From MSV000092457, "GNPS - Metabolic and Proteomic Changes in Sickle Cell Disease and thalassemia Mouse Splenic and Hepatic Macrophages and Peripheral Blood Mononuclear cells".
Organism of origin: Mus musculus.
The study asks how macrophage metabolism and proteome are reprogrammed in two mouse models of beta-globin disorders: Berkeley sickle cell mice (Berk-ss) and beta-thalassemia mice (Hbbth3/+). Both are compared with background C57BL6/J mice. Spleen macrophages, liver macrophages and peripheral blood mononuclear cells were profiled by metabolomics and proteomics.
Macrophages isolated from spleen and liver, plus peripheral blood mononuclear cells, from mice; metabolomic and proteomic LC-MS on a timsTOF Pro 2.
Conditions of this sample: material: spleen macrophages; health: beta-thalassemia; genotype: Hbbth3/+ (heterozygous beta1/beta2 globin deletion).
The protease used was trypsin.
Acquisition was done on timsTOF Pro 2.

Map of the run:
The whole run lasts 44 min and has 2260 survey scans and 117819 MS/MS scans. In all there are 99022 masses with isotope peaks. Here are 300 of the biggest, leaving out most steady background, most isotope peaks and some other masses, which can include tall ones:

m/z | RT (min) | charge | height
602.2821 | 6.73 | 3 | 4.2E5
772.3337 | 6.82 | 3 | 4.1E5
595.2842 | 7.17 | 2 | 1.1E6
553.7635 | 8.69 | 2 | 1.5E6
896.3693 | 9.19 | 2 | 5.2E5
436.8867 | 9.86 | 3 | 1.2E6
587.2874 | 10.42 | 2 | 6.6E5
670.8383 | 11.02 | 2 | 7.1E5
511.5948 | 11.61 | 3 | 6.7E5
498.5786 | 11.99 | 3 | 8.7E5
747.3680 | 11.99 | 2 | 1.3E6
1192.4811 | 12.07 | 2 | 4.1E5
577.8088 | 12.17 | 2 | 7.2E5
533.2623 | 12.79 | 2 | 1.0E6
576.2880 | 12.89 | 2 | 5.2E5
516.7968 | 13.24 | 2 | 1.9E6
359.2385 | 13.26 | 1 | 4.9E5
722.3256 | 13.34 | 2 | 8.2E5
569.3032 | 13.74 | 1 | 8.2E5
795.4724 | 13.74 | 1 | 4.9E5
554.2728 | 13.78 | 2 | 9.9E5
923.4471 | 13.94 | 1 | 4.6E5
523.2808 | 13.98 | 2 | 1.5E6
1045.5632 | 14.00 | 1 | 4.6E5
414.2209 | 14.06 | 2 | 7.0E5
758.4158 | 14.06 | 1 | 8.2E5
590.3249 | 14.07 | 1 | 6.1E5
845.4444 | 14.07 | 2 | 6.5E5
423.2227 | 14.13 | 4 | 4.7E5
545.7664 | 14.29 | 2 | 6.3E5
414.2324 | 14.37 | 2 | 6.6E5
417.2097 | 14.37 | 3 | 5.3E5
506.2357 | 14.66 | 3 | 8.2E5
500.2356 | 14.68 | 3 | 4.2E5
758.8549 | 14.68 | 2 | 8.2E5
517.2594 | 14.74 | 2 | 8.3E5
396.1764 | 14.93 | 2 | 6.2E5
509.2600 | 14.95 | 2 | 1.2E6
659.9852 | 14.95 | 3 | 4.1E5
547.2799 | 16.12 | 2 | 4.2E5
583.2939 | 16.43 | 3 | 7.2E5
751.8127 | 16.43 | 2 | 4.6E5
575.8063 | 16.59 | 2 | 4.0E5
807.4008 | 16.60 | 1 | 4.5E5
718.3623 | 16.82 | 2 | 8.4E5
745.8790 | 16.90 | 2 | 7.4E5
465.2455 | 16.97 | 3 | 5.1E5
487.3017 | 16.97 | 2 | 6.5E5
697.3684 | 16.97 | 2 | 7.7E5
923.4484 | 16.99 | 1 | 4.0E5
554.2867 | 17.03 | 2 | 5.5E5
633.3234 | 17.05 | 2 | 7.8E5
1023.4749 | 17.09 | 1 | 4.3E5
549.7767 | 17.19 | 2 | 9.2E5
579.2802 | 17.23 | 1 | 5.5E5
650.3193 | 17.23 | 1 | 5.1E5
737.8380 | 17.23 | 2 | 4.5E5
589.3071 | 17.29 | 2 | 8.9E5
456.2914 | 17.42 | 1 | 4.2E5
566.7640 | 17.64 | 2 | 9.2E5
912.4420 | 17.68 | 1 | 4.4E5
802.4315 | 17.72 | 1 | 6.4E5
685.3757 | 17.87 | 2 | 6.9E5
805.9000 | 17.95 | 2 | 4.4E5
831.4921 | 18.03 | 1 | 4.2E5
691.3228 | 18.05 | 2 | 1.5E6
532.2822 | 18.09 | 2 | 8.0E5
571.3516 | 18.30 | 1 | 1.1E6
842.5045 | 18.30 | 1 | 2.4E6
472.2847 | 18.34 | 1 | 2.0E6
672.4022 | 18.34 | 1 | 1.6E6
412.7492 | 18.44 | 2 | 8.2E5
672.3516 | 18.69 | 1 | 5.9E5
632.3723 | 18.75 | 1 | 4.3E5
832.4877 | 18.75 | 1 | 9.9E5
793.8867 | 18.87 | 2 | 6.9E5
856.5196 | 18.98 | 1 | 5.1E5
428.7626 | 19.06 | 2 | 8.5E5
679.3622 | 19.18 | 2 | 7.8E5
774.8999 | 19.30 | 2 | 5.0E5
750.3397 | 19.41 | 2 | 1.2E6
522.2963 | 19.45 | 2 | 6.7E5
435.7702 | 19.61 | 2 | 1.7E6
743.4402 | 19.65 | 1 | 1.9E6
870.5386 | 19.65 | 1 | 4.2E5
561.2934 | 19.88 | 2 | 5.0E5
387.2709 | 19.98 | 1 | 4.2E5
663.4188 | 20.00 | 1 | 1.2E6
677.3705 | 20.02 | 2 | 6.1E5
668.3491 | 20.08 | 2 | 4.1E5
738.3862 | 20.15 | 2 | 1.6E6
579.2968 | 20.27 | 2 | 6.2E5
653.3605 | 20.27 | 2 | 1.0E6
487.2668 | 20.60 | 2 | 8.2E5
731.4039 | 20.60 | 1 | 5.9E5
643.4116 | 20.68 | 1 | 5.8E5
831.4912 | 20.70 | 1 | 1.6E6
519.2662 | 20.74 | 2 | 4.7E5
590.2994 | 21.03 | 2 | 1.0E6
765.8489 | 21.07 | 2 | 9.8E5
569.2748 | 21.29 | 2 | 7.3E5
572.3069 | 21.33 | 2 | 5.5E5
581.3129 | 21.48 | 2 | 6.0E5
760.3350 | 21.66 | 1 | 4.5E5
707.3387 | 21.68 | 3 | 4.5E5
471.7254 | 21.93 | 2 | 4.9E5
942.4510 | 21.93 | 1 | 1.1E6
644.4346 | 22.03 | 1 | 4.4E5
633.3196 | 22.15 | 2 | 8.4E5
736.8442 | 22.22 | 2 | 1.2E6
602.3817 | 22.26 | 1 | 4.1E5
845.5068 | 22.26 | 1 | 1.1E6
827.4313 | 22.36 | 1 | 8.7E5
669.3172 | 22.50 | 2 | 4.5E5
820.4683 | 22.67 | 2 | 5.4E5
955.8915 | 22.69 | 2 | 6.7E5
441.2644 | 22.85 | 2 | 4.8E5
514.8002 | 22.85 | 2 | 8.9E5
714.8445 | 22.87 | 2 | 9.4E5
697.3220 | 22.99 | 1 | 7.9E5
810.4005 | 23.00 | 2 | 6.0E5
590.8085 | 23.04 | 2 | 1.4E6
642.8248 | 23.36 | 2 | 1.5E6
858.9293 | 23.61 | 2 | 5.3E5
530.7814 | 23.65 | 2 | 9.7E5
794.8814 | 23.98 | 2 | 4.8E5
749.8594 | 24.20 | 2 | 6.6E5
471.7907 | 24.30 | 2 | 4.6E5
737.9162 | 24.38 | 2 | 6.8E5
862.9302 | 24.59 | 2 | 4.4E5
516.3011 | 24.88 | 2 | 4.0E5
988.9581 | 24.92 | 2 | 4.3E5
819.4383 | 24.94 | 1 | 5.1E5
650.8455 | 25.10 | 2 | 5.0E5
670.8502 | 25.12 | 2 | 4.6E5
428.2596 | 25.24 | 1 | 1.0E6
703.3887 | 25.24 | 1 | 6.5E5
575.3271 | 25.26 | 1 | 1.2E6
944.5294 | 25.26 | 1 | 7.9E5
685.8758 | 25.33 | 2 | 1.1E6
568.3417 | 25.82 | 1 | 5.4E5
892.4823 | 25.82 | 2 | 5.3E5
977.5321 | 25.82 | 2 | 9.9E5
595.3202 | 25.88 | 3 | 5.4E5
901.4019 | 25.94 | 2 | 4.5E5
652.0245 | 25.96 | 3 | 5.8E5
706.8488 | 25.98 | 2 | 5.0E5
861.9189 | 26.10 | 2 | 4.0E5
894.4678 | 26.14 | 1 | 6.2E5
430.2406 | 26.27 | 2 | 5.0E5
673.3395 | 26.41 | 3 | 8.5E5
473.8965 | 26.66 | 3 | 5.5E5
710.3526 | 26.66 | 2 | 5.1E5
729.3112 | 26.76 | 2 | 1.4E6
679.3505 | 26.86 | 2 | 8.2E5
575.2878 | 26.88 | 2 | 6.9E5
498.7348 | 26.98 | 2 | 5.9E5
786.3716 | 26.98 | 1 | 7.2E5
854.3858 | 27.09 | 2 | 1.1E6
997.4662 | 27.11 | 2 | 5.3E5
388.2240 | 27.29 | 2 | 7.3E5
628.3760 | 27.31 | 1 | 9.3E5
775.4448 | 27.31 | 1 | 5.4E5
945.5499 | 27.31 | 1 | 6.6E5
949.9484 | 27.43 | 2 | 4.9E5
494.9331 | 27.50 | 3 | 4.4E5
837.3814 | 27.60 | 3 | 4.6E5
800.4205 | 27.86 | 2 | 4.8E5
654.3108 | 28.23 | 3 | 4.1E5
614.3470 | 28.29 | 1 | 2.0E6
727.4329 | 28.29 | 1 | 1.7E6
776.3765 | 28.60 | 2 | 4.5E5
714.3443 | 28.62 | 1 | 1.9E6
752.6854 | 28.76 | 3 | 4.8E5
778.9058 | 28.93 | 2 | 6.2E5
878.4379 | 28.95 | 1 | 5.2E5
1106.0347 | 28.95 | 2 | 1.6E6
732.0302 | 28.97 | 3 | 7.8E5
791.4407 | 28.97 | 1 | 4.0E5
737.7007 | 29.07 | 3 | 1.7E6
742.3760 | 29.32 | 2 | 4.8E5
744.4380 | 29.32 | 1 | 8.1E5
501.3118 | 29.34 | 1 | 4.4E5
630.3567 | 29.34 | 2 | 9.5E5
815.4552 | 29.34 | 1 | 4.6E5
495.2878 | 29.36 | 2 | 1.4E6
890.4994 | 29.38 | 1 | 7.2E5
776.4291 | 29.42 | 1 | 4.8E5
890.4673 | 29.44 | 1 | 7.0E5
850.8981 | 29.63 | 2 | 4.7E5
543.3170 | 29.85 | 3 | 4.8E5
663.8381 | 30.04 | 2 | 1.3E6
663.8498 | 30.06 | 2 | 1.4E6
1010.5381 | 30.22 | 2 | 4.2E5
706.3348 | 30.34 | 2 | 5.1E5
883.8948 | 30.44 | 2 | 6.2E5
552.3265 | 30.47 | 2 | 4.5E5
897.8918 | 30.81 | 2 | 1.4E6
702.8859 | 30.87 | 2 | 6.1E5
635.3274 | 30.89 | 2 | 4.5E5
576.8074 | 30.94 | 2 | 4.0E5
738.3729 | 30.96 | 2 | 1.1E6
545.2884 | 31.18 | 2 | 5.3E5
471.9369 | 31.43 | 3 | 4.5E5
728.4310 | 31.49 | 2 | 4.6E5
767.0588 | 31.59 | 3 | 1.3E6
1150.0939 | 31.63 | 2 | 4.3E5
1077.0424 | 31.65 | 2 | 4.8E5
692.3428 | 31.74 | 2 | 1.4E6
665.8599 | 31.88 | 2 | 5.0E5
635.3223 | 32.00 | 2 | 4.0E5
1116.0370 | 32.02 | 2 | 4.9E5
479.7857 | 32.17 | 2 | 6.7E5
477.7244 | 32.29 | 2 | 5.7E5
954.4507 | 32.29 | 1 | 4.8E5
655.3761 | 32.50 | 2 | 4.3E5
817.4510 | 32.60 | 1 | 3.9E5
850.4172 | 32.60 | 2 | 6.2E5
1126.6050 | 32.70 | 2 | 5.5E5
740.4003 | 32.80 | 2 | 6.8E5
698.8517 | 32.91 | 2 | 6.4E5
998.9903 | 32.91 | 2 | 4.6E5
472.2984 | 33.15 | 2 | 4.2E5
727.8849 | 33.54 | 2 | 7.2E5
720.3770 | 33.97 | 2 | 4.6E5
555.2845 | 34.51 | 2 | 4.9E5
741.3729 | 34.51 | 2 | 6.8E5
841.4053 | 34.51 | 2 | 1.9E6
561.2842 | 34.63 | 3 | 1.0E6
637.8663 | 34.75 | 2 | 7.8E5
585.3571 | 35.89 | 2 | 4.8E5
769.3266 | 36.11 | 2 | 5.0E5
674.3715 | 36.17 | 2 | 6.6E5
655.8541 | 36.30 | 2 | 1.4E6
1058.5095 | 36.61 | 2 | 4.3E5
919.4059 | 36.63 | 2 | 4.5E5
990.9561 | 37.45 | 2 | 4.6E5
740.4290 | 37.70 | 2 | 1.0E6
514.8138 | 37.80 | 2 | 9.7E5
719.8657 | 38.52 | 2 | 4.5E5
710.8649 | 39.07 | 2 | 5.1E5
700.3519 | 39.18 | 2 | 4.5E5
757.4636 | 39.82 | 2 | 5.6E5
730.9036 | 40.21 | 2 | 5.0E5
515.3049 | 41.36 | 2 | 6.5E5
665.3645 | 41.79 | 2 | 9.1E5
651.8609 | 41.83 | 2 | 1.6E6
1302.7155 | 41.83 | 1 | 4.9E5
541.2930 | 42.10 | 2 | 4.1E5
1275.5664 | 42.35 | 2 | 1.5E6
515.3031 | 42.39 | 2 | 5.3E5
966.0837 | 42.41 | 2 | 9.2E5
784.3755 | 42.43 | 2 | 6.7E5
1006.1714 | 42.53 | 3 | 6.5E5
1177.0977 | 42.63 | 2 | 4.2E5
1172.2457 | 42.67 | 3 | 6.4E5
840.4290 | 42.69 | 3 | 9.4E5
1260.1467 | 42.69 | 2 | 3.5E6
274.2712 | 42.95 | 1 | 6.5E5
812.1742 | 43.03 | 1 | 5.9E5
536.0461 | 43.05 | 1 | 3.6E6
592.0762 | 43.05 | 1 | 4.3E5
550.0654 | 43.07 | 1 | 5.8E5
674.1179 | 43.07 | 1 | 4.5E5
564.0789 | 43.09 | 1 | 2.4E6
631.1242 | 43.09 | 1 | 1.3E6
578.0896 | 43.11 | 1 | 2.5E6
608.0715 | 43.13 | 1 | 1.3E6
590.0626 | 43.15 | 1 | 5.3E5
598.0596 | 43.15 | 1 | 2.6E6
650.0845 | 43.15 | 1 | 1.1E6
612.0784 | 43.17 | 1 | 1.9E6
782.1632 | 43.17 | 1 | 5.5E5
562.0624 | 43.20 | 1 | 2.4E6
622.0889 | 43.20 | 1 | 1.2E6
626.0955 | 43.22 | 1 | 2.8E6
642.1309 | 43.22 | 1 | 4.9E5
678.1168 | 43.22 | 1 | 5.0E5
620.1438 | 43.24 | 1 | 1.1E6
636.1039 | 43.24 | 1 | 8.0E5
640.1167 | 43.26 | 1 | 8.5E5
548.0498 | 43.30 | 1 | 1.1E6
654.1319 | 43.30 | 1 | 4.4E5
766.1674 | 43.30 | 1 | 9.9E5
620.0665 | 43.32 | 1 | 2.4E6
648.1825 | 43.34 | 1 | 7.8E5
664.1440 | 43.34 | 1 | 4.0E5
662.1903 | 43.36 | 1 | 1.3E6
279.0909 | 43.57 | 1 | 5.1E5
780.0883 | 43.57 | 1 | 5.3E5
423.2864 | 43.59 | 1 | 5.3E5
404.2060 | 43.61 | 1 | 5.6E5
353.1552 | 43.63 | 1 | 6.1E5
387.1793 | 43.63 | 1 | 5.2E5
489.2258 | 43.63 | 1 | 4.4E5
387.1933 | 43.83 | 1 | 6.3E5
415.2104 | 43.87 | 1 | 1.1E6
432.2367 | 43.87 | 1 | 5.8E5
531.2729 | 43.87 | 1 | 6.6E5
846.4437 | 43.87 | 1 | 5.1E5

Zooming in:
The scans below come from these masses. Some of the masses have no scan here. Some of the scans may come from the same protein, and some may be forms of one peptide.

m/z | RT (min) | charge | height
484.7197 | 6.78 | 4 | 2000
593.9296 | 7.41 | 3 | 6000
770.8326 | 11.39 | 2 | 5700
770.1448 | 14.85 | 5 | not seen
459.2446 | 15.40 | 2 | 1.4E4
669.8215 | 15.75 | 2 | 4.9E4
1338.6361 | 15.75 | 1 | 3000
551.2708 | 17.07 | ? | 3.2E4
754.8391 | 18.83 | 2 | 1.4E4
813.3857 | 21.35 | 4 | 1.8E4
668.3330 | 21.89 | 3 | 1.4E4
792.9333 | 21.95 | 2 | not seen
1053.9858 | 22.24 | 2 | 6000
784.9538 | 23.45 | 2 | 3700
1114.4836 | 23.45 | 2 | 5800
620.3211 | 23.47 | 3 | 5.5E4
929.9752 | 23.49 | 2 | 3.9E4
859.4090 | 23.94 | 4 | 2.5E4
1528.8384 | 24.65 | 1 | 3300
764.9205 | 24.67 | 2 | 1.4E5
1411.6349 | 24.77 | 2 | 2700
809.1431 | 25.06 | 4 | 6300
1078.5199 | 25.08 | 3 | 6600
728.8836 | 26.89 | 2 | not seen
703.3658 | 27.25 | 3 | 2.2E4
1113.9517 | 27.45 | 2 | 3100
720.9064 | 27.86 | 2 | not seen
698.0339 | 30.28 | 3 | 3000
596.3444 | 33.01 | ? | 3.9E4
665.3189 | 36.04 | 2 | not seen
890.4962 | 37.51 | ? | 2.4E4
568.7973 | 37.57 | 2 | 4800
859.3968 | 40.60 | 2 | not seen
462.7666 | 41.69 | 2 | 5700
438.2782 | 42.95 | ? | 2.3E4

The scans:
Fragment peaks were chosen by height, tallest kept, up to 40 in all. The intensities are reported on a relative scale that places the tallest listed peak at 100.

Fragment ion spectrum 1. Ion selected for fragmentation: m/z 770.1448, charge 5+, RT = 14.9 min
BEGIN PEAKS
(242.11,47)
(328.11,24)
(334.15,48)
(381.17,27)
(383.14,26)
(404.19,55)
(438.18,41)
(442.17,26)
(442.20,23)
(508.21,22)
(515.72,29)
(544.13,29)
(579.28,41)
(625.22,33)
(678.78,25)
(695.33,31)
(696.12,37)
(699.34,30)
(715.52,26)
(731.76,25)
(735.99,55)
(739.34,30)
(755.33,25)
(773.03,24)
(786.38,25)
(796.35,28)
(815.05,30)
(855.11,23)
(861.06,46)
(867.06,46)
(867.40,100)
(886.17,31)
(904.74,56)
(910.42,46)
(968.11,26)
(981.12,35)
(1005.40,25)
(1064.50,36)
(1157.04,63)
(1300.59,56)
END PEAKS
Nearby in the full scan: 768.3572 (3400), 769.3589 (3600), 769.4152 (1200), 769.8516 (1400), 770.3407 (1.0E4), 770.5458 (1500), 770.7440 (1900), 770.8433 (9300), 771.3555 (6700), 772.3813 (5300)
Peaks accounted for:
786.38: y7
1064.50: y18++
867.06: y23+++
404.19: b3
867.40: y23+++ iso1
What it could be: {"QQFWGNEGTAEGTEPSQSERPEEKQTEESSHQAK": 0.60, "anything else": 0.40}

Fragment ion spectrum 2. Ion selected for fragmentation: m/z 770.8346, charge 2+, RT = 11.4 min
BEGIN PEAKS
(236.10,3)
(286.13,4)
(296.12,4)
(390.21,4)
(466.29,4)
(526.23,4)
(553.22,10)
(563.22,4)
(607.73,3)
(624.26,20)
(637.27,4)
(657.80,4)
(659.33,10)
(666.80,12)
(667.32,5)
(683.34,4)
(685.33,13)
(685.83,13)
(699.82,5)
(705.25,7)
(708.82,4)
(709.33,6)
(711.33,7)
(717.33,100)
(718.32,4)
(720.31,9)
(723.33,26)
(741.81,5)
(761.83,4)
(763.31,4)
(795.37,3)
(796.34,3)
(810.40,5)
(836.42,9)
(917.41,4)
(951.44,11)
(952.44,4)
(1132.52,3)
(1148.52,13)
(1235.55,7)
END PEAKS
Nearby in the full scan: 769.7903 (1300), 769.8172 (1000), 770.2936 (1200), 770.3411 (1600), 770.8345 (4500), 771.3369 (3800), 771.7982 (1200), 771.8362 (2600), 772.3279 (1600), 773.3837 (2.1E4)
Peaks accounted for:
553.22: y5
624.26: y6
723.33: y7
836.42: y8
951.44: y9
720.31: y13++
705.25: b6
917.41: b8
659.33: y7-CH4SO
761.83: precursor-H2O++
What it could be: {"TP(+15.99)SC(+57.02)QDIVAGDM(+15.99)SK": 0.40, "anything else": 0.60}

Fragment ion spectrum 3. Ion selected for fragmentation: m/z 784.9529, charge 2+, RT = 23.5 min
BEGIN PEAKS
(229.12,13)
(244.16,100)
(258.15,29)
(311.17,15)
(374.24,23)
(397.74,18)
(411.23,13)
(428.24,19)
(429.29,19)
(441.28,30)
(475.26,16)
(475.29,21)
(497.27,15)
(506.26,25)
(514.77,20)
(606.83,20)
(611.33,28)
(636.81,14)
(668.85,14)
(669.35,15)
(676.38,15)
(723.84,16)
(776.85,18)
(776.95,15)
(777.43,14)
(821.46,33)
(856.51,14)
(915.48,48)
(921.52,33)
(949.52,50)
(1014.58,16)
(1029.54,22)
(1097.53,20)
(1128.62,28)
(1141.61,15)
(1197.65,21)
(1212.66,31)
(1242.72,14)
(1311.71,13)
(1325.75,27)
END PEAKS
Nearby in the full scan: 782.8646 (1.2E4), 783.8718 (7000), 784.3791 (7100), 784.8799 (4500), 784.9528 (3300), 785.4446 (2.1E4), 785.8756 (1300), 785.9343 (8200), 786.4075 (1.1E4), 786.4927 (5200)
Peaks accounted for:
244.16: y2
856.51: y8
1014.58: y10
1128.62: y11
441.28: b4
514.77: b10++
1141.61: b11
1212.66: b12
606.83: b12++
1325.75: b13
676.38: y13-H2O++
311.17: b3-NH3
397.74: b8-H2O++
506.26: b10-NH3++
What it could be: {"KAQLNSAVDTIALPK": 0.99}
Likely co-fragmented peptide: TRPAANPIQFTLNK/2 at m/z 785.94, with y3 374.24, b6 611.33, b8 821.46, b9 949.52

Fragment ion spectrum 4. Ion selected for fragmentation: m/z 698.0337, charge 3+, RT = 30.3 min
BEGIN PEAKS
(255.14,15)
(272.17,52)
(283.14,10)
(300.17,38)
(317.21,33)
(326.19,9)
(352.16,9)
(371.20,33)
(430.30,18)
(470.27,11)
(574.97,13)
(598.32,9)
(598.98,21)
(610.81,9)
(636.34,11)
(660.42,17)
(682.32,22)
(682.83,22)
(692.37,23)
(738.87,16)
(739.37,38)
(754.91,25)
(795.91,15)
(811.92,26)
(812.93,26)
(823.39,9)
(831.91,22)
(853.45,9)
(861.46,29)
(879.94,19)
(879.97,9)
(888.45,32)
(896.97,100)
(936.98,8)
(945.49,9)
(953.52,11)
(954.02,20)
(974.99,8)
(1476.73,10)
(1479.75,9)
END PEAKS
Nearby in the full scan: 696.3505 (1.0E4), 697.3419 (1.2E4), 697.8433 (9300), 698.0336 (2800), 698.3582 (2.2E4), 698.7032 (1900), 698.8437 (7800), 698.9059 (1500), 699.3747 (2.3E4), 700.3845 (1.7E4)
Peaks accounted for:
317.21: y3
430.30: y4
660.42: y6
811.92: y14++
861.46: y15++
896.97: y16++
598.32: y16+++
953.52: y17++
300.17: b2
371.20: b3
470.27: b4
610.81: b10++
831.91: b14++
888.45: b15++
823.39: b14-NH3++
879.94: b15-NH3++
272.17: a2
692.37: precursor-NH3+++
954.02: y17++ iso1
What it could be: {"WLAVDHENVRPDMVLLGK": 0.90}

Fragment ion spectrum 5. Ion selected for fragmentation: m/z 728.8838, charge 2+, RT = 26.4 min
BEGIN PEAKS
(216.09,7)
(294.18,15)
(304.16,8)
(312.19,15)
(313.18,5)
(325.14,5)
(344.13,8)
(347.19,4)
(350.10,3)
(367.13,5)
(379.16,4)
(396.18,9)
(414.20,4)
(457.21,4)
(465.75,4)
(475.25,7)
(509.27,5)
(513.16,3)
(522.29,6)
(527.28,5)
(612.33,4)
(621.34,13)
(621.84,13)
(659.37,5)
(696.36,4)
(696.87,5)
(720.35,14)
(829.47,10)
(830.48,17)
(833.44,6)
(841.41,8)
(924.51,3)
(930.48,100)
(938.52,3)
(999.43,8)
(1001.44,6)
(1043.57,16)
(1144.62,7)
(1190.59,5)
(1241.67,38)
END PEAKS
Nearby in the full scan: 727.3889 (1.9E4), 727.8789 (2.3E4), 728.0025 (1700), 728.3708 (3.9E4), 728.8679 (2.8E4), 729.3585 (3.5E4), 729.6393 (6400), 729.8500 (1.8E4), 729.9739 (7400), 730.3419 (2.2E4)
Peaks accounted for:
304.16: y2
720.35: y6
833.44: y7
930.48: y8
465.75: y8++
1043.57: y9
522.29: y9++
1144.62: y10
1241.67: y11
621.34: y11++
216.09: b2
414.20: b4
527.28: b5
612.33: y11-H2O++
396.18: b4-H2O
509.27: b5-H2O
312.19: int. PTL
621.84: y11++ iso1
What it could be: {"SQPTLPISTIDER": 0.99}
Likely co-fragmented peptide: YSDM(+15.99)IVAAIQAEK/2 at m/z 727.86, with y3 347.19, y4 475.25, b4 513.16, y6 659.37, y8 829.47

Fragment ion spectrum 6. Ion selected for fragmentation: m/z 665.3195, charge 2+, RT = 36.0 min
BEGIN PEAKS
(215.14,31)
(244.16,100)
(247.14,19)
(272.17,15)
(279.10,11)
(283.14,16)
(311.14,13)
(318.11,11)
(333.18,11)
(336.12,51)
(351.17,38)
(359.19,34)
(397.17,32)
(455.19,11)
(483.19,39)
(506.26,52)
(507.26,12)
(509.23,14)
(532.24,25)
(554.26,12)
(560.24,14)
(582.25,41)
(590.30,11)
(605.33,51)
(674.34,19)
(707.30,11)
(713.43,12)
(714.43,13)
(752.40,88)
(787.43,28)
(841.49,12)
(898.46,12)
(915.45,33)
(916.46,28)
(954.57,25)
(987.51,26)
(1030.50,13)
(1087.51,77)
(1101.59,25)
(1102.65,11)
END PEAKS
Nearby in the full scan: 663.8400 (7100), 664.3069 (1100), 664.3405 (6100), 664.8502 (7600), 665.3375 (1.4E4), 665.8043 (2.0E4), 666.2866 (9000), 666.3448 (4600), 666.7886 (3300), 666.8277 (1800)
Peaks accounted for:
244.16: y2
359.19: y3
506.26: y4
605.33: y5
752.40: y6
915.45: y7
1030.50: y8
1087.51: y9
397.17: b4-H2O
560.24: b5-H2O
707.30: b6-H2O
215.14: a2
247.14: int. FV
283.14: int. YF-CO
311.14: int. YF
336.12: int. GDY
483.19: int. GDYF
What it could be: {"ELGDYFVFDPK": 0.99}
Likely co-fragmented peptide: EVLAELEALEGR/2 at m/z 664.85, with y6 674.34, y7 787.43, y8 916.46, y9 987.51

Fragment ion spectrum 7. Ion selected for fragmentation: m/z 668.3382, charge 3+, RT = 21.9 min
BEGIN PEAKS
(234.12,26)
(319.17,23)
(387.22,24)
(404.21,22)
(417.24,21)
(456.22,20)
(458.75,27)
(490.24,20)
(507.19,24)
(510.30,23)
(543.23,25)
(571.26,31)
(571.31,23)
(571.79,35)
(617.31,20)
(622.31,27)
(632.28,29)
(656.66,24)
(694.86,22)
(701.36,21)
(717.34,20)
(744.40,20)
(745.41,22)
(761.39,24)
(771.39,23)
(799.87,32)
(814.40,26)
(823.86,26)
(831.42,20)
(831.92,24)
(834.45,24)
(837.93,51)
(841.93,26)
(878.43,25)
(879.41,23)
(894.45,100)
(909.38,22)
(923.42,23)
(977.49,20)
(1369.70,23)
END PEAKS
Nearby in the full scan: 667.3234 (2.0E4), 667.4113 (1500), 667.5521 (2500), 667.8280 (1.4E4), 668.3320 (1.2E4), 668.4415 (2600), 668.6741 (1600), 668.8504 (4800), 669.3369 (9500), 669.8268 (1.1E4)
Peaks accounted for:
878.43: y8
977.49: y9
894.45: y16++
744.40: b6
701.36: y7-NH3
1369.70: y13-H2O
What it could be: {"SKDWVKPGQVC(+57.02)TVAGWGK": 0.60, "anything else": 0.40}

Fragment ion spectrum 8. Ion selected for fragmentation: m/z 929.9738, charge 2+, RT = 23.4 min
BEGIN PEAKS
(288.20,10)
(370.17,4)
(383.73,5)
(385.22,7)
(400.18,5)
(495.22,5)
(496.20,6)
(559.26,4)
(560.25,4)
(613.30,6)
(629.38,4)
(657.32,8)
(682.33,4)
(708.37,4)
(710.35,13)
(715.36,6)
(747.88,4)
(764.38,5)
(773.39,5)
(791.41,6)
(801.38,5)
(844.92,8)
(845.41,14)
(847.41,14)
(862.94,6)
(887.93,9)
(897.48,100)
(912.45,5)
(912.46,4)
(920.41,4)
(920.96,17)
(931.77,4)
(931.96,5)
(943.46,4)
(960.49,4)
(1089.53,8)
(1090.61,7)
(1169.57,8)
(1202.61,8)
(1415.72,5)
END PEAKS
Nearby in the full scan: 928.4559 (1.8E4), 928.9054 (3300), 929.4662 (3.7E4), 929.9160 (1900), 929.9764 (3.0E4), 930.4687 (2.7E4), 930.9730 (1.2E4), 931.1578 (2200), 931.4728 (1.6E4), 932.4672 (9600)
Peaks accounted for:
710.35: y6
847.41: y7
960.49: y8
1089.53: y9
1202.61: y10
1415.72: y12
708.37: y12++
844.92: y15++
657.32: b7
943.46: y8-NH3
764.38: y13-NH3++
920.96: precursor-H2O++
What it could be: {"GISGENVLELHGYQTNK": 0.90}

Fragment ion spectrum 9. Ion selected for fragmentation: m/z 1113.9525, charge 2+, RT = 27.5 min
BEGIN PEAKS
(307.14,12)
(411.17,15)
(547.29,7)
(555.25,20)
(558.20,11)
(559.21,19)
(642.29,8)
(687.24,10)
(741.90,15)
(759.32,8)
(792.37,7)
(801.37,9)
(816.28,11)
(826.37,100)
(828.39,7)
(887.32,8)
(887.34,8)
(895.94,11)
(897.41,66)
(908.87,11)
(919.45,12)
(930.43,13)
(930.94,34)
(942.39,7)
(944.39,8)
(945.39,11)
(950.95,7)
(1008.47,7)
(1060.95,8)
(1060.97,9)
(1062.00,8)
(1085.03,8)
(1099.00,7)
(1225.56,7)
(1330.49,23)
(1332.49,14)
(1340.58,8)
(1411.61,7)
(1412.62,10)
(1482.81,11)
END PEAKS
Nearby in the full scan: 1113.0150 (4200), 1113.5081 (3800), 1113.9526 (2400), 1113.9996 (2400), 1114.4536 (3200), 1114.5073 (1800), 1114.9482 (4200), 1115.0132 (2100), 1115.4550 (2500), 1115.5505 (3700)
Peaks accounted for:
307.14: y2
555.25: y4
642.29: y5
826.37: y7
897.41: y8
1225.56: y11
1340.58: y12
1411.61: y13
908.87: y16++
944.39: y17++
411.17: b4
558.20: b5
687.24: b6
816.28: b7
887.32: b8
1330.49: b12
What it could be: {"C(+39.99)PVAM(+15.99)EEADDNVAPSSTFC(+57.02)K": 0.70, "anything else": 0.30}

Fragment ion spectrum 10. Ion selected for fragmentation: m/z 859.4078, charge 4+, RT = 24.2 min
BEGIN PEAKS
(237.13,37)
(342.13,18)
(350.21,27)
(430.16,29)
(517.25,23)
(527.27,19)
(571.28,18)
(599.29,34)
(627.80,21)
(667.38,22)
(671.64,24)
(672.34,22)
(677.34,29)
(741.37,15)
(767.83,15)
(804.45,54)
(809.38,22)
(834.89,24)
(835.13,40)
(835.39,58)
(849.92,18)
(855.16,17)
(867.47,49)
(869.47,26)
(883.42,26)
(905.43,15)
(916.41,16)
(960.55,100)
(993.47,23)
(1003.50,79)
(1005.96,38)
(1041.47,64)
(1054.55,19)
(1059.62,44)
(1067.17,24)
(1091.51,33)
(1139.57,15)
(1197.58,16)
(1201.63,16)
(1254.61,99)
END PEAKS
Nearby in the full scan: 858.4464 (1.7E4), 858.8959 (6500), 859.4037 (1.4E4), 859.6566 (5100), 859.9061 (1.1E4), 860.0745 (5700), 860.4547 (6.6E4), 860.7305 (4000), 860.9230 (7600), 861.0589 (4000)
Peaks accounted for:
667.38: y5
867.47: y7
527.27: y9++
1197.58: y11
599.29: y11++
1254.61: y12
627.80: y12++
677.34: y13++
834.89: y16++
883.42: y17++
237.13: b2
350.21: b3
809.38: b7
835.39: b14++
1005.96: b17++
1041.47: b18++
905.43: b8-NH3
855.16: precursor-NH3++++
342.13: int. EPD
What it could be: {"VHLEESNLSYREPDPEDAVGGSGEAEEHLIR": 0.90}

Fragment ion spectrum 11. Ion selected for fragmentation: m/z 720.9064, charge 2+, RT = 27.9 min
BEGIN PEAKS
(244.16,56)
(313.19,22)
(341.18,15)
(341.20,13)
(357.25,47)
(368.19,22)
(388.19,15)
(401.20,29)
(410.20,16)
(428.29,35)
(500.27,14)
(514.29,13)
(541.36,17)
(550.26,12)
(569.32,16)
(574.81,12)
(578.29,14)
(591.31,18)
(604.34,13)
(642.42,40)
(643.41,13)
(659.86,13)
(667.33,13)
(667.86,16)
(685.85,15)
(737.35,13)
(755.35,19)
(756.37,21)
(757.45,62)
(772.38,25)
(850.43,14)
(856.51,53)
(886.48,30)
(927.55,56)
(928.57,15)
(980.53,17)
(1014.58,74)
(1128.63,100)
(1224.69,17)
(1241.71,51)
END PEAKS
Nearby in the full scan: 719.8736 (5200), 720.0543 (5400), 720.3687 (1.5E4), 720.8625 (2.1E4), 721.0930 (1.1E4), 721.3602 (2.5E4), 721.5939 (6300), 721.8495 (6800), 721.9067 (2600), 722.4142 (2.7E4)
Compared with scan 3, the neutral mass is about 128.09 Da lighter. Recurring here: that scan's y2, y8, y10 and y11. Moved by the same mass: scan 3's b4 to 313.19 (b3 here).
Peaks accounted for:
244.16: y2
357.25: y3
428.29: y4
642.42: y6
757.45: y7
856.51: y8
927.55: y9
1014.58: y10
1128.63: y11
1241.71: y12
313.19: b3
1224.69: y12-NH3
410.20: b4-NH3
What it could be: {"AQLNSAVDTIALPK": 0.99}

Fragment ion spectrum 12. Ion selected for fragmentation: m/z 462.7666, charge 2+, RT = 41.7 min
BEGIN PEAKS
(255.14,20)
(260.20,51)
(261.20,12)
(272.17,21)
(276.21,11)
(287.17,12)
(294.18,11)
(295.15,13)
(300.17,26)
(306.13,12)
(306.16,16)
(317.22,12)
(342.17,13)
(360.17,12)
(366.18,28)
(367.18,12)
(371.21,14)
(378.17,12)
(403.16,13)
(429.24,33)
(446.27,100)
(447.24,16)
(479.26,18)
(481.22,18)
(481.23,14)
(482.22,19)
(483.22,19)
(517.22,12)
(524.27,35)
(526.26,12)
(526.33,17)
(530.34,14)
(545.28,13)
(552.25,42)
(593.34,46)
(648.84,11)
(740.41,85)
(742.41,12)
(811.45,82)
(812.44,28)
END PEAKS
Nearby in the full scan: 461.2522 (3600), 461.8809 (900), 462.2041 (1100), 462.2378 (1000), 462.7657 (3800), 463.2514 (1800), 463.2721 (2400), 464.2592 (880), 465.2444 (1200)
Peaks accounted for:
260.20: y2
446.27: y3
593.34: y4
740.41: y5
811.45: y6
479.26: b4
429.24: y3-NH3
295.15: int. FF
300.17: int. WL
366.18: int. AFF
447.24: int. FWL
481.22: int. FFW
552.25: int. AFFW
What it could be: {"IAFFWLK": 0.99}

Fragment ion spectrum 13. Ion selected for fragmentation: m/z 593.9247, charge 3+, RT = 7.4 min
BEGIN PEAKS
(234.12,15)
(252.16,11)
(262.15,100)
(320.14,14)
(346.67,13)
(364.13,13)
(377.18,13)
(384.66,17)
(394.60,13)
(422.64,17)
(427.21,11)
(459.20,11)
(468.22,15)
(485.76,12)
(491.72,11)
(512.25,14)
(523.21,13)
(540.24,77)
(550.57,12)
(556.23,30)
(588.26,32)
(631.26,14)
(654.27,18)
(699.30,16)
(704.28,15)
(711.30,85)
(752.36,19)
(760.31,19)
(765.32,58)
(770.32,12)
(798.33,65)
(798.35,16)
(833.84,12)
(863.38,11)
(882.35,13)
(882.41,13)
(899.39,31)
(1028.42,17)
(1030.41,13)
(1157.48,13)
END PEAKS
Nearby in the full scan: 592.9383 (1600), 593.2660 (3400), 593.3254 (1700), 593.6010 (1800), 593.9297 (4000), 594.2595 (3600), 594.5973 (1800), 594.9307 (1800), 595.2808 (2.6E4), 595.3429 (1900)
Peaks accounted for:
262.15: y2
377.18: y3
540.24: y4
654.27: y5
711.30: y6
798.33: y7
899.39: y8
1028.42: y9
1157.48: y10
765.32: y13++
833.84: y14++
556.23: y14+++
752.36: b6
491.72: b8++
523.21: y4-NH3
882.35: y8-NH3
699.30: y12-NH3++
863.38: b7-H2O
588.26: precursor-NH3+++
What it could be: {"LHDEKEETSGNYDSR": 0.99}

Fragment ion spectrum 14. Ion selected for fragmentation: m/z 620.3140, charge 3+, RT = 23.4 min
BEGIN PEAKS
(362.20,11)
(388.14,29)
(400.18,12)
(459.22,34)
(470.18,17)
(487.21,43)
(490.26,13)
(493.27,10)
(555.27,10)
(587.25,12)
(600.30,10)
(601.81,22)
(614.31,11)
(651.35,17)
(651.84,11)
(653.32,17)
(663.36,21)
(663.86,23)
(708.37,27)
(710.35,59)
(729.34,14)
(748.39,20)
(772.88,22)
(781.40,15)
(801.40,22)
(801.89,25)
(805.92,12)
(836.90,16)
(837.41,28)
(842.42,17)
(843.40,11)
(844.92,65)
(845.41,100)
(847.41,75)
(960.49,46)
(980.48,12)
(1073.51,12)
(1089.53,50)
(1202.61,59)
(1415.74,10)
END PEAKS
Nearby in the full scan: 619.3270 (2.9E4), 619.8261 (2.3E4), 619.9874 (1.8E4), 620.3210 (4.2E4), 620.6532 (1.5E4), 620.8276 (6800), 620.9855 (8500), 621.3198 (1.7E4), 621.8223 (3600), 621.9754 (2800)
Same neutral mass as scan 8, at another charge and at about the same time. Shared peaks include that scan's y6, y7, y8, y9, y10, y12, y12++ and y15++.
Peaks accounted for:
362.20: y3
490.26: y4
653.32: y5
710.35: y6
847.41: y7
960.49: y8
1089.53: y9
1202.61: y10
601.81: y10++
651.35: y11++
1415.74: y12
708.37: y12++
772.88: y13++
801.40: y14++
844.92: y15++
614.31: precursor-H2O+++
388.14: int. SGEN
400.18: int. GENV
801.89: y14++ iso1
845.41: y15++ iso1
What it could be: {"GISGENVLELHGYQTNK": 0.99}

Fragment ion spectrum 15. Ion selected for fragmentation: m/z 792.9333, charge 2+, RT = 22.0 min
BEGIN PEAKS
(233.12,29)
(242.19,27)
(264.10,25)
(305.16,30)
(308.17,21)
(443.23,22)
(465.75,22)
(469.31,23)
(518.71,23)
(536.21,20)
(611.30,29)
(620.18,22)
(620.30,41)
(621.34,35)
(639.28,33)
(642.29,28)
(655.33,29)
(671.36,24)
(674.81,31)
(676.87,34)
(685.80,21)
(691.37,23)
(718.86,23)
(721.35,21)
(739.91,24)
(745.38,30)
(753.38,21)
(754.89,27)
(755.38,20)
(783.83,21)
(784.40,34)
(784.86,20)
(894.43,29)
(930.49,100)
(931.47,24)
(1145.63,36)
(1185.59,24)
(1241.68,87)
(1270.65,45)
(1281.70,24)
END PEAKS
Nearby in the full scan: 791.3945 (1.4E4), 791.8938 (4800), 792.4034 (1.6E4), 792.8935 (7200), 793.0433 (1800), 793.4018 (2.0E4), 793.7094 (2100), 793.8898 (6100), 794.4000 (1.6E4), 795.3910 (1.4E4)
Relative to scan 5, the neutral mass is about 128.10 Da heavier. Recurring here: that scan's y8, y8++, y11 and y11++.
Peaks accounted for:
930.49: y8
465.75: y8++
1241.68: y11
621.34: y11++
1281.70: b12
What it could be: {"KSQPTLPISTIDER": 0.60, "anything else": 0.40}

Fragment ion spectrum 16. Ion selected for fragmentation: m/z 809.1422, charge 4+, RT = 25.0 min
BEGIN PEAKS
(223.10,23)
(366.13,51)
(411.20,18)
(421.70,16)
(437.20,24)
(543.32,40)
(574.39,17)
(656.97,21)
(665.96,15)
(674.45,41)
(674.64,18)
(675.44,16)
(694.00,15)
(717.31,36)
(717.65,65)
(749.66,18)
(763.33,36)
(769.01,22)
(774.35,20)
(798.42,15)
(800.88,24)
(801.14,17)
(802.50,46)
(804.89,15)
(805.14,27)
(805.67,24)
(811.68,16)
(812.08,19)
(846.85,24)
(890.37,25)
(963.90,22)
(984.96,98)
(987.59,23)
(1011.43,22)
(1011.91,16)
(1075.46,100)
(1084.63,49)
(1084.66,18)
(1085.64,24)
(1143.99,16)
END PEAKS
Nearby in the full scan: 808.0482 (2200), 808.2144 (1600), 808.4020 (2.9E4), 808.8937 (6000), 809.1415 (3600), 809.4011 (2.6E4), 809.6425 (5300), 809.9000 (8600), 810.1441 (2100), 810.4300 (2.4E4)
Peaks accounted for:
674.45: y6
802.50: y7
987.59: y9
1084.63: y10
846.85: b15++
890.37: b16++
1011.43: b18++
674.64: b18+++
1075.46: b19++
717.31: b19+++
749.66: b20+++
411.20: b7-H2O++
1143.99: b21-NH3++
804.89: precursor-NH3++++
717.65: b19+++ iso1
805.14: precursor-NH3++++ iso1
What it could be: {"(-17.03)-QLQDQDKDKEDDGGHSLEQPGQQTLISLK": 0.90}

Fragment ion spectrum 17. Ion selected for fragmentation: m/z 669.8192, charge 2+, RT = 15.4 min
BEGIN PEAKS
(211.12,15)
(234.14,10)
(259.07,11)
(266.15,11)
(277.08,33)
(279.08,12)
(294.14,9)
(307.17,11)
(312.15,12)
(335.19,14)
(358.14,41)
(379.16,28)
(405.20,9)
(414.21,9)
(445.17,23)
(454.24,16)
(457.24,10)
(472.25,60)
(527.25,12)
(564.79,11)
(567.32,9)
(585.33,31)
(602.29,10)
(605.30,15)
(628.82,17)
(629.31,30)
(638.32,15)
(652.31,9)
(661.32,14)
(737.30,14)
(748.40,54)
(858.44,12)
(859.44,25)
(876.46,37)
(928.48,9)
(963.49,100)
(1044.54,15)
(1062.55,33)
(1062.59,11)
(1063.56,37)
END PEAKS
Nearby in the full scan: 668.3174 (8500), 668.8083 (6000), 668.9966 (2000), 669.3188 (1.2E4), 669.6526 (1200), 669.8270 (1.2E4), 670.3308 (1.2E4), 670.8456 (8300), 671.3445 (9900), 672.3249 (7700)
Peaks accounted for:
234.14: y2
335.19: y3
472.25: y4
585.33: y5
748.40: y6
876.46: y7
963.49: y8
1062.55: y9
605.30: y10++
277.08: b2
454.24: y4-H2O
567.32: y5-H2O
858.44: y7-H2O
859.44: y7-NH3
1044.54: y9-H2O
259.07: b2-H2O
312.15: b3-CH4SO
358.14: b3-H2O
445.17: b4-H2O
737.30: b6-NH3
661.32: precursor-NH3++
379.16: int. SQY
1063.56: y9 iso1
What it could be: {"EM(+15.99)VSQYLHTSK": 0.99}

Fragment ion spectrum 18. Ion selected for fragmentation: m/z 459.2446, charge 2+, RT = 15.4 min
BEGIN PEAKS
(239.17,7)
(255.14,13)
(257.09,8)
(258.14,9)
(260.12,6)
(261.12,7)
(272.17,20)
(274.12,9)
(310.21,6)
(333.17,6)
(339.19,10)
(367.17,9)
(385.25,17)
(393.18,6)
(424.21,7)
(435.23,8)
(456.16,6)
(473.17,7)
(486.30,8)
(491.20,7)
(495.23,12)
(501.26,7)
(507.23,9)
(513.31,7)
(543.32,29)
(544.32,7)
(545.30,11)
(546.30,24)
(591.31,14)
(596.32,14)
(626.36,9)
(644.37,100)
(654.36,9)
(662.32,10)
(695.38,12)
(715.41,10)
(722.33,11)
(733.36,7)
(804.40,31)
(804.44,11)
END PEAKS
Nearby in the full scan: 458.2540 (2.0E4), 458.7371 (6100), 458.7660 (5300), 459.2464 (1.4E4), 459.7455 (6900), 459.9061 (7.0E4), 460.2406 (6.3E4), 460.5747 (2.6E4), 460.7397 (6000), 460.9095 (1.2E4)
Peaks accounted for:
272.17: y2
385.25: y3
486.30: y4
543.32: y5
644.37: y6
804.40: y7
274.12: b2
255.14: y2-NH3
626.36: y6-H2O
260.12: int. TGT
What it could be: {"LC(+57.02)TGTLPR": 0.99}

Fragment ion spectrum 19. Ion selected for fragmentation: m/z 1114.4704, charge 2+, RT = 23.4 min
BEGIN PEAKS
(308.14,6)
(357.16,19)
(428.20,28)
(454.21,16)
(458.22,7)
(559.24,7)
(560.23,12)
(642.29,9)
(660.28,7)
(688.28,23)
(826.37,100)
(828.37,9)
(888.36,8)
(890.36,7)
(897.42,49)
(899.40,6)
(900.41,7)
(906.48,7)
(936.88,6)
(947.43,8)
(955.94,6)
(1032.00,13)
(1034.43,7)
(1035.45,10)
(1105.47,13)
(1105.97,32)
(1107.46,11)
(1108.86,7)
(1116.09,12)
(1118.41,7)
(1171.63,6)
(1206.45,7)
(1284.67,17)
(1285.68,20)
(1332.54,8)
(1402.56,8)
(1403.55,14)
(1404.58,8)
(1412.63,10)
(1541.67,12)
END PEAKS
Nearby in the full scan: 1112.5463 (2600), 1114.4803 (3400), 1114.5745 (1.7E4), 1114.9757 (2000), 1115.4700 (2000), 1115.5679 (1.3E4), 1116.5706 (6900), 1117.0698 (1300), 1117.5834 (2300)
Peaks accounted for:
454.21: y3
642.29: y5
826.37: y7
897.42: y8
357.16: b3
428.20: b4
559.24: b5
688.28: b6
888.36: b8
1118.41: b10
1402.56: b13
1105.47: precursor-H2O++
1105.97: precursor-NH3++
What it could be: {"C(+57.02)PVAMEEADDNVAPSSTFC(+57.02)K": 0.99}

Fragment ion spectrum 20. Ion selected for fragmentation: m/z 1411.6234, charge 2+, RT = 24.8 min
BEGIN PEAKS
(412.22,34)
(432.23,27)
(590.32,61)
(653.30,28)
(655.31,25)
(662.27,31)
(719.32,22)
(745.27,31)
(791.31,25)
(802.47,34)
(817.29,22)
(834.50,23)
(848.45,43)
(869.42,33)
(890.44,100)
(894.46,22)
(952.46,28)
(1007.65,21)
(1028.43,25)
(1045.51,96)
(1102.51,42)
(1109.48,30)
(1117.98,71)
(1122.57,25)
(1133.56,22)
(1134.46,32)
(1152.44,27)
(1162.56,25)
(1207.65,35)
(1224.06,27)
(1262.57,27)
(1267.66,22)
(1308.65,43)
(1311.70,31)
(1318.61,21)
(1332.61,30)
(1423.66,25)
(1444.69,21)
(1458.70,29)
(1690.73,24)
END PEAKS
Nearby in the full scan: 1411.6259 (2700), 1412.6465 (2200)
Peaks accounted for:
662.27: y5
1134.46: y10
1690.73: y15
590.32: b5
1045.51: b10
1458.70: b14
What it could be: {"ALYLEPSDGVSPTQETGEAQSQDDER": 0.60, "anything else": 0.40}

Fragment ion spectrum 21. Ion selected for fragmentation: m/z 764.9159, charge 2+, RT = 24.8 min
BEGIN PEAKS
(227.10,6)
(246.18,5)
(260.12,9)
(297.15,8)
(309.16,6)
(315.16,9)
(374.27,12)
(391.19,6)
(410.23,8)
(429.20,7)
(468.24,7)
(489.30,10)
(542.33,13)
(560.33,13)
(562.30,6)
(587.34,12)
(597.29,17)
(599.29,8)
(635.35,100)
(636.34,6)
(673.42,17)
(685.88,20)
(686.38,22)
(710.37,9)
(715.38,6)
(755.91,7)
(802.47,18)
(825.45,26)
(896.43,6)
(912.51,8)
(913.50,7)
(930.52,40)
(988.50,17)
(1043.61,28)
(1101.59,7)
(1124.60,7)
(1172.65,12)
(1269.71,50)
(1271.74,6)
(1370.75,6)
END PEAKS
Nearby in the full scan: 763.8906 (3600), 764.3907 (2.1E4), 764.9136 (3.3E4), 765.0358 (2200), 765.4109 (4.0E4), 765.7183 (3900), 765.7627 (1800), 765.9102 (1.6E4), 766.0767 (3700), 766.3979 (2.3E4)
Peaks accounted for:
246.18: y2
374.27: y3
489.30: y4
560.33: y5
673.42: y6
802.47: y7
930.52: y8
1043.61: y9
1172.65: y10
1269.71: y11
635.35: y11++
1370.75: y12
685.88: y12++
260.12: b3
599.29: b6
542.33: y5-H2O
912.51: y8-H2O
913.50: y8-NH3
755.91: precursor-H2O++
227.10: int. PE
429.20: int. EIAD
468.24: int. PEIQ
597.29: int. PEIQE
710.37: int. PEIQEI
686.38: y12++ iso1
What it could be: {"SATPEIQEIADKVK": 0.99}

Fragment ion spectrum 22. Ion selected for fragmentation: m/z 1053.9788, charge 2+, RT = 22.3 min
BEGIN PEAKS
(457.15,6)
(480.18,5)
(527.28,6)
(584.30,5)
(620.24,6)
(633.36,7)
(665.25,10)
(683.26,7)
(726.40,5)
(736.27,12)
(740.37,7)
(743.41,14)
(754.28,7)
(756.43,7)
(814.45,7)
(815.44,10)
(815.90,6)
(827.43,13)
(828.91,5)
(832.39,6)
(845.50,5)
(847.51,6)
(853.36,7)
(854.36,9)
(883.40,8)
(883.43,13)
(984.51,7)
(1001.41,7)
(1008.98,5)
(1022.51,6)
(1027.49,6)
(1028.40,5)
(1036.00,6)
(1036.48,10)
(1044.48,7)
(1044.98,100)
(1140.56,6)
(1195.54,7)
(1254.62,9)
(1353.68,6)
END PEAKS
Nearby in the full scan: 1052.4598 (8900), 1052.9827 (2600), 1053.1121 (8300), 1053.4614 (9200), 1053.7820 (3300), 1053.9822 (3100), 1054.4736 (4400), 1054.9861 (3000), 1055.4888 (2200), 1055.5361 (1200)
Peaks accounted for:
1140.56: y10
1254.62: y12
1353.68: y13
883.43: y17++
683.26: b6
754.28: b7
853.36: b8
665.25: b6-H2O
736.27: b7-H2O
1044.98: precursor-H2O++
What it could be: {"EPDPEDAVGGSGEAEEHLIR": 0.90}

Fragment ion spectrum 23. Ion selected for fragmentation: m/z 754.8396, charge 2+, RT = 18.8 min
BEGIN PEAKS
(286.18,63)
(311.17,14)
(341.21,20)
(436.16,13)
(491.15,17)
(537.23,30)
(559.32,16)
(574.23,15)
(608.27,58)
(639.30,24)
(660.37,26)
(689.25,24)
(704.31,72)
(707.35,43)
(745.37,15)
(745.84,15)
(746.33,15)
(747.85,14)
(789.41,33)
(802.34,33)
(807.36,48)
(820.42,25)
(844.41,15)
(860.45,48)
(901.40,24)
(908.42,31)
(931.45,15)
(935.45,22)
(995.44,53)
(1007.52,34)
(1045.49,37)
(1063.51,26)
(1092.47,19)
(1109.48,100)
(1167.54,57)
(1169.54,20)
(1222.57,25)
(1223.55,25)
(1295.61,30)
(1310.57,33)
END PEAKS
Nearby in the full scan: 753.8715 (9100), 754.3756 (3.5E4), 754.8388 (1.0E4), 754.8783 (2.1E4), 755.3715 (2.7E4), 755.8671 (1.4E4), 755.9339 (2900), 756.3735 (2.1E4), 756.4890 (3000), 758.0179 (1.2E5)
Peaks accounted for:
537.23: y5
608.27: y6
820.42: y8
935.45: y9
1063.51: y10
1223.55: y11
1310.57: y12
704.31: y13++
574.23: b5
689.25: b6
802.34: b7
901.40: b8
1045.49: y10-H2O
745.84: precursor-H2O++
746.33: precursor-NH3++
341.21: int. IVAG
491.15: int. SC(+57.02)QD
What it could be: {"TPSC(+57.02)QDIVAGDMSK": 0.99}

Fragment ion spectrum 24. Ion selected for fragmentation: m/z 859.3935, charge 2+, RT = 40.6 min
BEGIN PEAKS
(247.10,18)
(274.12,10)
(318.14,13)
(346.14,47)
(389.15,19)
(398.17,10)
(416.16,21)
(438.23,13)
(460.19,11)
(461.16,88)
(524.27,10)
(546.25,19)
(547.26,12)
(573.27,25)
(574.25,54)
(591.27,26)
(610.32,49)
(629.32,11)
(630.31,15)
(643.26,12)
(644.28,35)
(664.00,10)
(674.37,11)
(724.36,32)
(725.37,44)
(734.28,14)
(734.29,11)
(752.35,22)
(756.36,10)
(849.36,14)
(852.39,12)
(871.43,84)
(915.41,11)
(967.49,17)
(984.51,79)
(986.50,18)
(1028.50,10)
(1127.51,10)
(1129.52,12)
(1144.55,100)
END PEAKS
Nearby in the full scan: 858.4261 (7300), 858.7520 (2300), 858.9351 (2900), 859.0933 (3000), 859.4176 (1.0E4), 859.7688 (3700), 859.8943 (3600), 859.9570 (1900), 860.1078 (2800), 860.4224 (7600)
Peaks accounted for:
438.23: y3
610.32: y5
724.36: y6
871.43: y7
984.51: y8
1144.55: y9
629.32: y10++
346.14: b3
461.16: b4
574.25: b5
734.28: b6
967.49: y8-NH3
1127.51: y9-NH3
247.10: a2
318.14: a3
546.25: a5
389.15: int. DIC(+57.02)
What it could be: {"(-17.03)-QYADIC(+57.02)LFNTAQYK": 0.99}

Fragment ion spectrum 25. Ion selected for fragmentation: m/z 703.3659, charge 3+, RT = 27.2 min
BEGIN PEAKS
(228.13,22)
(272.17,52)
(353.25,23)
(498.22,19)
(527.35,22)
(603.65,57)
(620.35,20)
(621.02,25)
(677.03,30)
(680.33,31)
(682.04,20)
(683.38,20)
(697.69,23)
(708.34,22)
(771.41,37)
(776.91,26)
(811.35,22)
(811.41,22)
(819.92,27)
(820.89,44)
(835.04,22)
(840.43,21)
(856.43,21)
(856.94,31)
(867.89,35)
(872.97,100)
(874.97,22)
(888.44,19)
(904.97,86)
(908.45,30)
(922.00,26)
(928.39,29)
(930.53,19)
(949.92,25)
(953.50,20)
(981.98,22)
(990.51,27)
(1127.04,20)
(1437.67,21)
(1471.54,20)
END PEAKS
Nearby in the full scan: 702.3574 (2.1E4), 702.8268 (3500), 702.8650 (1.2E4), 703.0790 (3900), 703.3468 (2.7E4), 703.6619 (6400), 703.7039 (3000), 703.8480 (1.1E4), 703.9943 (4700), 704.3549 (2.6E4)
Relative to scan 4, the neutral mass is about 16.00 Da heavier. Moved by the same mass, divided by the ion's charge: that scan's y14++ to 819.92, y16++ to 904.97, y16+++ to 603.65.
Peaks accounted for:
819.92: y14++
904.97: y16++
603.65: y16+++
620.35: y11-H2O++
811.41: y14-NH3++
872.97: y16-CH4SO++
708.34: b12-NH3++
272.17: a2
682.04: precursor-CH4SO+++
697.69: precursor-NH3+++
What it could be: {"WLAVDHENVRPDM(+15.99)VLLGK": 0.60, "anything else": 0.40}

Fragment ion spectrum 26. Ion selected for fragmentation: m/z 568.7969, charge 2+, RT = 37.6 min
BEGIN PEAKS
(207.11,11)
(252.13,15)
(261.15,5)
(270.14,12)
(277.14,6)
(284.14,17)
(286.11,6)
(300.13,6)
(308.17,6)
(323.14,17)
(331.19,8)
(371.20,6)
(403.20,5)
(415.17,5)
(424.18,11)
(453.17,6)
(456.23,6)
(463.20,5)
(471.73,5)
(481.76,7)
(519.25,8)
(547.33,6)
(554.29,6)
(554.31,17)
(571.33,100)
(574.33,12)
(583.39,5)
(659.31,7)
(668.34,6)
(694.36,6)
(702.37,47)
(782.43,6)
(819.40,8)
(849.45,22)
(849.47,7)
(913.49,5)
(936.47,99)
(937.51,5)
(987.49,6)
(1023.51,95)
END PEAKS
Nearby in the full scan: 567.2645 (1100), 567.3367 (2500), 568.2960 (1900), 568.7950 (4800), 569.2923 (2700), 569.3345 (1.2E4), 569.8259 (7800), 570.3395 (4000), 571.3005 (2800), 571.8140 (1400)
Peaks accounted for:
571.33: y4
702.37: y5
849.45: y6
936.47: y7
1023.51: y8
554.31: y4-NH3
270.14: b3-H2O
463.20: int. SFMP
What it could be: {"ISSFMPWIR": 0.99}

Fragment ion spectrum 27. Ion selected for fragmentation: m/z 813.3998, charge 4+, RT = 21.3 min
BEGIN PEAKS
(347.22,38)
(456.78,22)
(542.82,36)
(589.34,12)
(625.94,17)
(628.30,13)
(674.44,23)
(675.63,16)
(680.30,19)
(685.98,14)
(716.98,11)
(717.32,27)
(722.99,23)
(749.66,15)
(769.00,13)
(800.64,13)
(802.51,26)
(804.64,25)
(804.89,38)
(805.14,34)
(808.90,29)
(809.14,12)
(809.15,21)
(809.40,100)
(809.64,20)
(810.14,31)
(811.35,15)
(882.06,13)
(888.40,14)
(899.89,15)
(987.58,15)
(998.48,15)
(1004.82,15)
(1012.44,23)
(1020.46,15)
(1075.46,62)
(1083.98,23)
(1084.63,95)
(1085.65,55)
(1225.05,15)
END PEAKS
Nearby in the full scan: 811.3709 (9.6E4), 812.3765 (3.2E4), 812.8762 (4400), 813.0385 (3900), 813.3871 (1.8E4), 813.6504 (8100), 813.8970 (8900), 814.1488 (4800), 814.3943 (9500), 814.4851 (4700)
Relative to scan 16, the neutral mass is about 17.03 Da heavier. Recurring here: that scan's y6, y7, y9 and y10. Shifted by that mass, divided by the ion's charge: scan 16's b18+++ to 680.30, b19++ to 1083.98, b19+++ to 722.99.
Peaks accounted for:
347.22: y3
674.44: y6
802.51: y7
987.58: y9
1084.63: y10
542.82: y10++
680.30: b18+++
1083.98: b19++
722.99: b19+++
1225.05: b22++
456.78: y8-H2O++
1075.46: b19-NH3++
808.90: precursor-H2O++++
809.14: precursor-NH3++++
809.15: precursor-H2O++++ iso1
What it could be: {"QLQDQDKDKEDDGGHSLEQPGQQTLISLK": 0.60, "anything else": 0.40}

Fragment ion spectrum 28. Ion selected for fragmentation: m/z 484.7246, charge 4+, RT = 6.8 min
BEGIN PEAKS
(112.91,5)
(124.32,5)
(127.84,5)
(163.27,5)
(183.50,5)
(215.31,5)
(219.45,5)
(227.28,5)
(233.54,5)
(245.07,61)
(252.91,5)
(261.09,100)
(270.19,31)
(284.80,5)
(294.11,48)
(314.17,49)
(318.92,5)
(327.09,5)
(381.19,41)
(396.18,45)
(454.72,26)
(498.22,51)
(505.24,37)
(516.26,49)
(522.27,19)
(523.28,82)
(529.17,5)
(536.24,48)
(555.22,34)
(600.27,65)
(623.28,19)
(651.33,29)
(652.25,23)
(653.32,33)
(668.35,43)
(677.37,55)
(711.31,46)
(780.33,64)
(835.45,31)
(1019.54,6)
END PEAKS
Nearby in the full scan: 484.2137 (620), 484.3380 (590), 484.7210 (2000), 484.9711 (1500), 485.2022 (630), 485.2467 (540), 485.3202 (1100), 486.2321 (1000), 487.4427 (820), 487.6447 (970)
Peaks accounted for:
711.31: y6
270.19: b2
522.27: b4
651.33: b5
454.72: b7++
780.33: y7-H2O
505.24: b4-NH3
What it could be: {"RLHDEKEETSGNYDSR": 0.90}

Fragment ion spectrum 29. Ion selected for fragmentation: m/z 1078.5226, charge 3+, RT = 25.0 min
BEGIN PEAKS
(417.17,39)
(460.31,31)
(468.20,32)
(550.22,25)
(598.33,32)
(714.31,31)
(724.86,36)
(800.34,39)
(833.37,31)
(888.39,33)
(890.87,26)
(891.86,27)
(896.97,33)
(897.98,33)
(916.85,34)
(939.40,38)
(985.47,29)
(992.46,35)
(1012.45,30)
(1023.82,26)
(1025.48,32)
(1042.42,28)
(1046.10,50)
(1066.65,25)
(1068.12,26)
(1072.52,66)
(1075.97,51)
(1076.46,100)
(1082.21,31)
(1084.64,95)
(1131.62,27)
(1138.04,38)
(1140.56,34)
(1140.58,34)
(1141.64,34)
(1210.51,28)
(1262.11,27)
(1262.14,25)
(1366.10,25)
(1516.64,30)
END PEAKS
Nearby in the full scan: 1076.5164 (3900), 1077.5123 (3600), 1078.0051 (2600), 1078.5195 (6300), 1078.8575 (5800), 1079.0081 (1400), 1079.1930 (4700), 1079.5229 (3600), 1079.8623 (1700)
Peaks accounted for:
460.31: y4
1084.64: y10
896.97: y17++
1140.58: y21++
1262.14: y23++
598.33: y11-NH3++
1072.52: precursor-H2O+++
What it could be: {"(-17.03)-QLQDQDKDKEDDGGHSLEQPGQQTLISLK": 0.60, "anything else": 0.40}

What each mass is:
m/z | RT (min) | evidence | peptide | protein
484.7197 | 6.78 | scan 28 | RLHDEKEETSGNYDSR | Diaph1
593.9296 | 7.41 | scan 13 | LHDEKEETSGNYDSR | Diaph1
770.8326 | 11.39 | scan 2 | TP(+15.99)SC(+57.02)QDIVAGDM(+15.99)SK (only a guess) | Lsp1, if the peptide is right
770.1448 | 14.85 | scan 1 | QQFWGNEGTAEGTEPSQSERPEEKQTEESSHQAK (uncertain) | Lsp1, if the peptide is right
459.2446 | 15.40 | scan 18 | LC(+57.02)TGTLPR | Mcpt8
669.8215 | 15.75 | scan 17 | EM(+15.99)VSQYLHTSK | Diaph1
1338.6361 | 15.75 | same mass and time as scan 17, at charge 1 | EM(+15.99)VSQYLHTSK | Diaph1
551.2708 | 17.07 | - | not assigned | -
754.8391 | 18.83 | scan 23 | TPSC(+57.02)QDIVAGDMSK | Lsp1
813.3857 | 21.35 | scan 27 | QLQDQDKDKEDDGGHSLEQPGQQTLISLK (uncertain) | Lsp1, if the peptide is right
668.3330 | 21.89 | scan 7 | SKDWVKPGQVC(+57.02)TVAGWGK (uncertain) | Mcpt8, if the peptide is right
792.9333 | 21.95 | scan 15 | KSQPTLPISTIDER (uncertain) | Lsp1, if the peptide is right
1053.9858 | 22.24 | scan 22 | EPDPEDAVGGSGEAEEHLIR | Lsp1
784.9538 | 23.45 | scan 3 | KAQLNSAVDTIALPK | Mcpt8
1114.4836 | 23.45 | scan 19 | C(+57.02)PVAMEEADDNVAPSSTFC(+57.02)K | Arrb1
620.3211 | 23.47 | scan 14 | GISGENVLELHGYQTNK | Cstdc4
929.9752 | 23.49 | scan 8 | GISGENVLELHGYQTNK | Cstdc4
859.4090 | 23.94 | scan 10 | VHLEESNLSYREPDPEDAVGGSGEAEEHLIR | Lsp1
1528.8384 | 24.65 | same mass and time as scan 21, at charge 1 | SATPEIQEIADKVK | Cstdc4
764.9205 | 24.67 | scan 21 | SATPEIQEIADKVK | Cstdc4
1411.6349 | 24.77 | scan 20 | ALYLEPSDGVSPTQETGEAQSQDDER (uncertain) | Sbf1, if the peptide is right
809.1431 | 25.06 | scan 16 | (-17.03)-QLQDQDKDKEDDGGHSLEQPGQQTLISLK | Lsp1
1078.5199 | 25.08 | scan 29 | (-17.03)-QLQDQDKDKEDDGGHSLEQPGQQTLISLK (uncertain) | Lsp1, if the peptide is right
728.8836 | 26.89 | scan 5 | SQPTLPISTIDER | Lsp1
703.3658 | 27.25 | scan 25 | WLAVDHENVRPDM(+15.99)VLLGK (uncertain) | Oat, if the peptide is right
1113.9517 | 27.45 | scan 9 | C(+39.99)PVAM(+15.99)EEADDNVAPSSTFC(+57.02)K (uncertain) | Arrb1, if the peptide is right
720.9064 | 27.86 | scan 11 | AQLNSAVDTIALPK | Mcpt8
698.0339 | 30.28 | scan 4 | WLAVDHENVRPDMVLLGK | Oat
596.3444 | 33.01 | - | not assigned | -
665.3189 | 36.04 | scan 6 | ELGDYFVFDPK | Diaph1
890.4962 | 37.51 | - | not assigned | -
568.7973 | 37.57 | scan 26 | ISSFMPWIR | Mcpt8
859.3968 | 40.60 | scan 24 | (-17.03)-QYADIC(+57.02)LFNTAQYK | Arrb1
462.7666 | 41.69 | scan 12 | IAFFWLK | Gbp9
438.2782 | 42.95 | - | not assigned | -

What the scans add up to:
- Scans 3, 11, 18 and 26: 4 peptides of Mast cell protease 8 (Mcpt8, P43430). These scans cover residues 116-130, 218-225 and 230-238 of its 247 residues. Scan 7 may belong here too.
- Scans 5, 10, 16, 22 and 23: 5 peptides of Lymphocyte-specific protein 1 (Lsp1, P19973). These scans cover residues 48-76, 131-161, 209-221 and 271-284 of its 330 residues. Scans 1, 2, 15, 27 and 29 may belong here too.
- Scans 6, 13, 17 and 28: 4 peptides of Protein diaphanous homolog 1 (Diaph1, O08808). These scans cover residues 114-124, 188-203 and 1100-1110 of its 1255 residues.
- Scans 8, 14 and 21: 2 peptides of Cystatin domain containing 4 (Cstdc4, B2RV77). These scans cover residues 11-24 and 72-88 of its 97 residues.
- Scans 19 and 24: 2 peptides of Beta-arrestin-1 (Arrb1, Q8BWG8). These scans cover residues 237-270 of its 418 residues. Scan 9 may belong here too.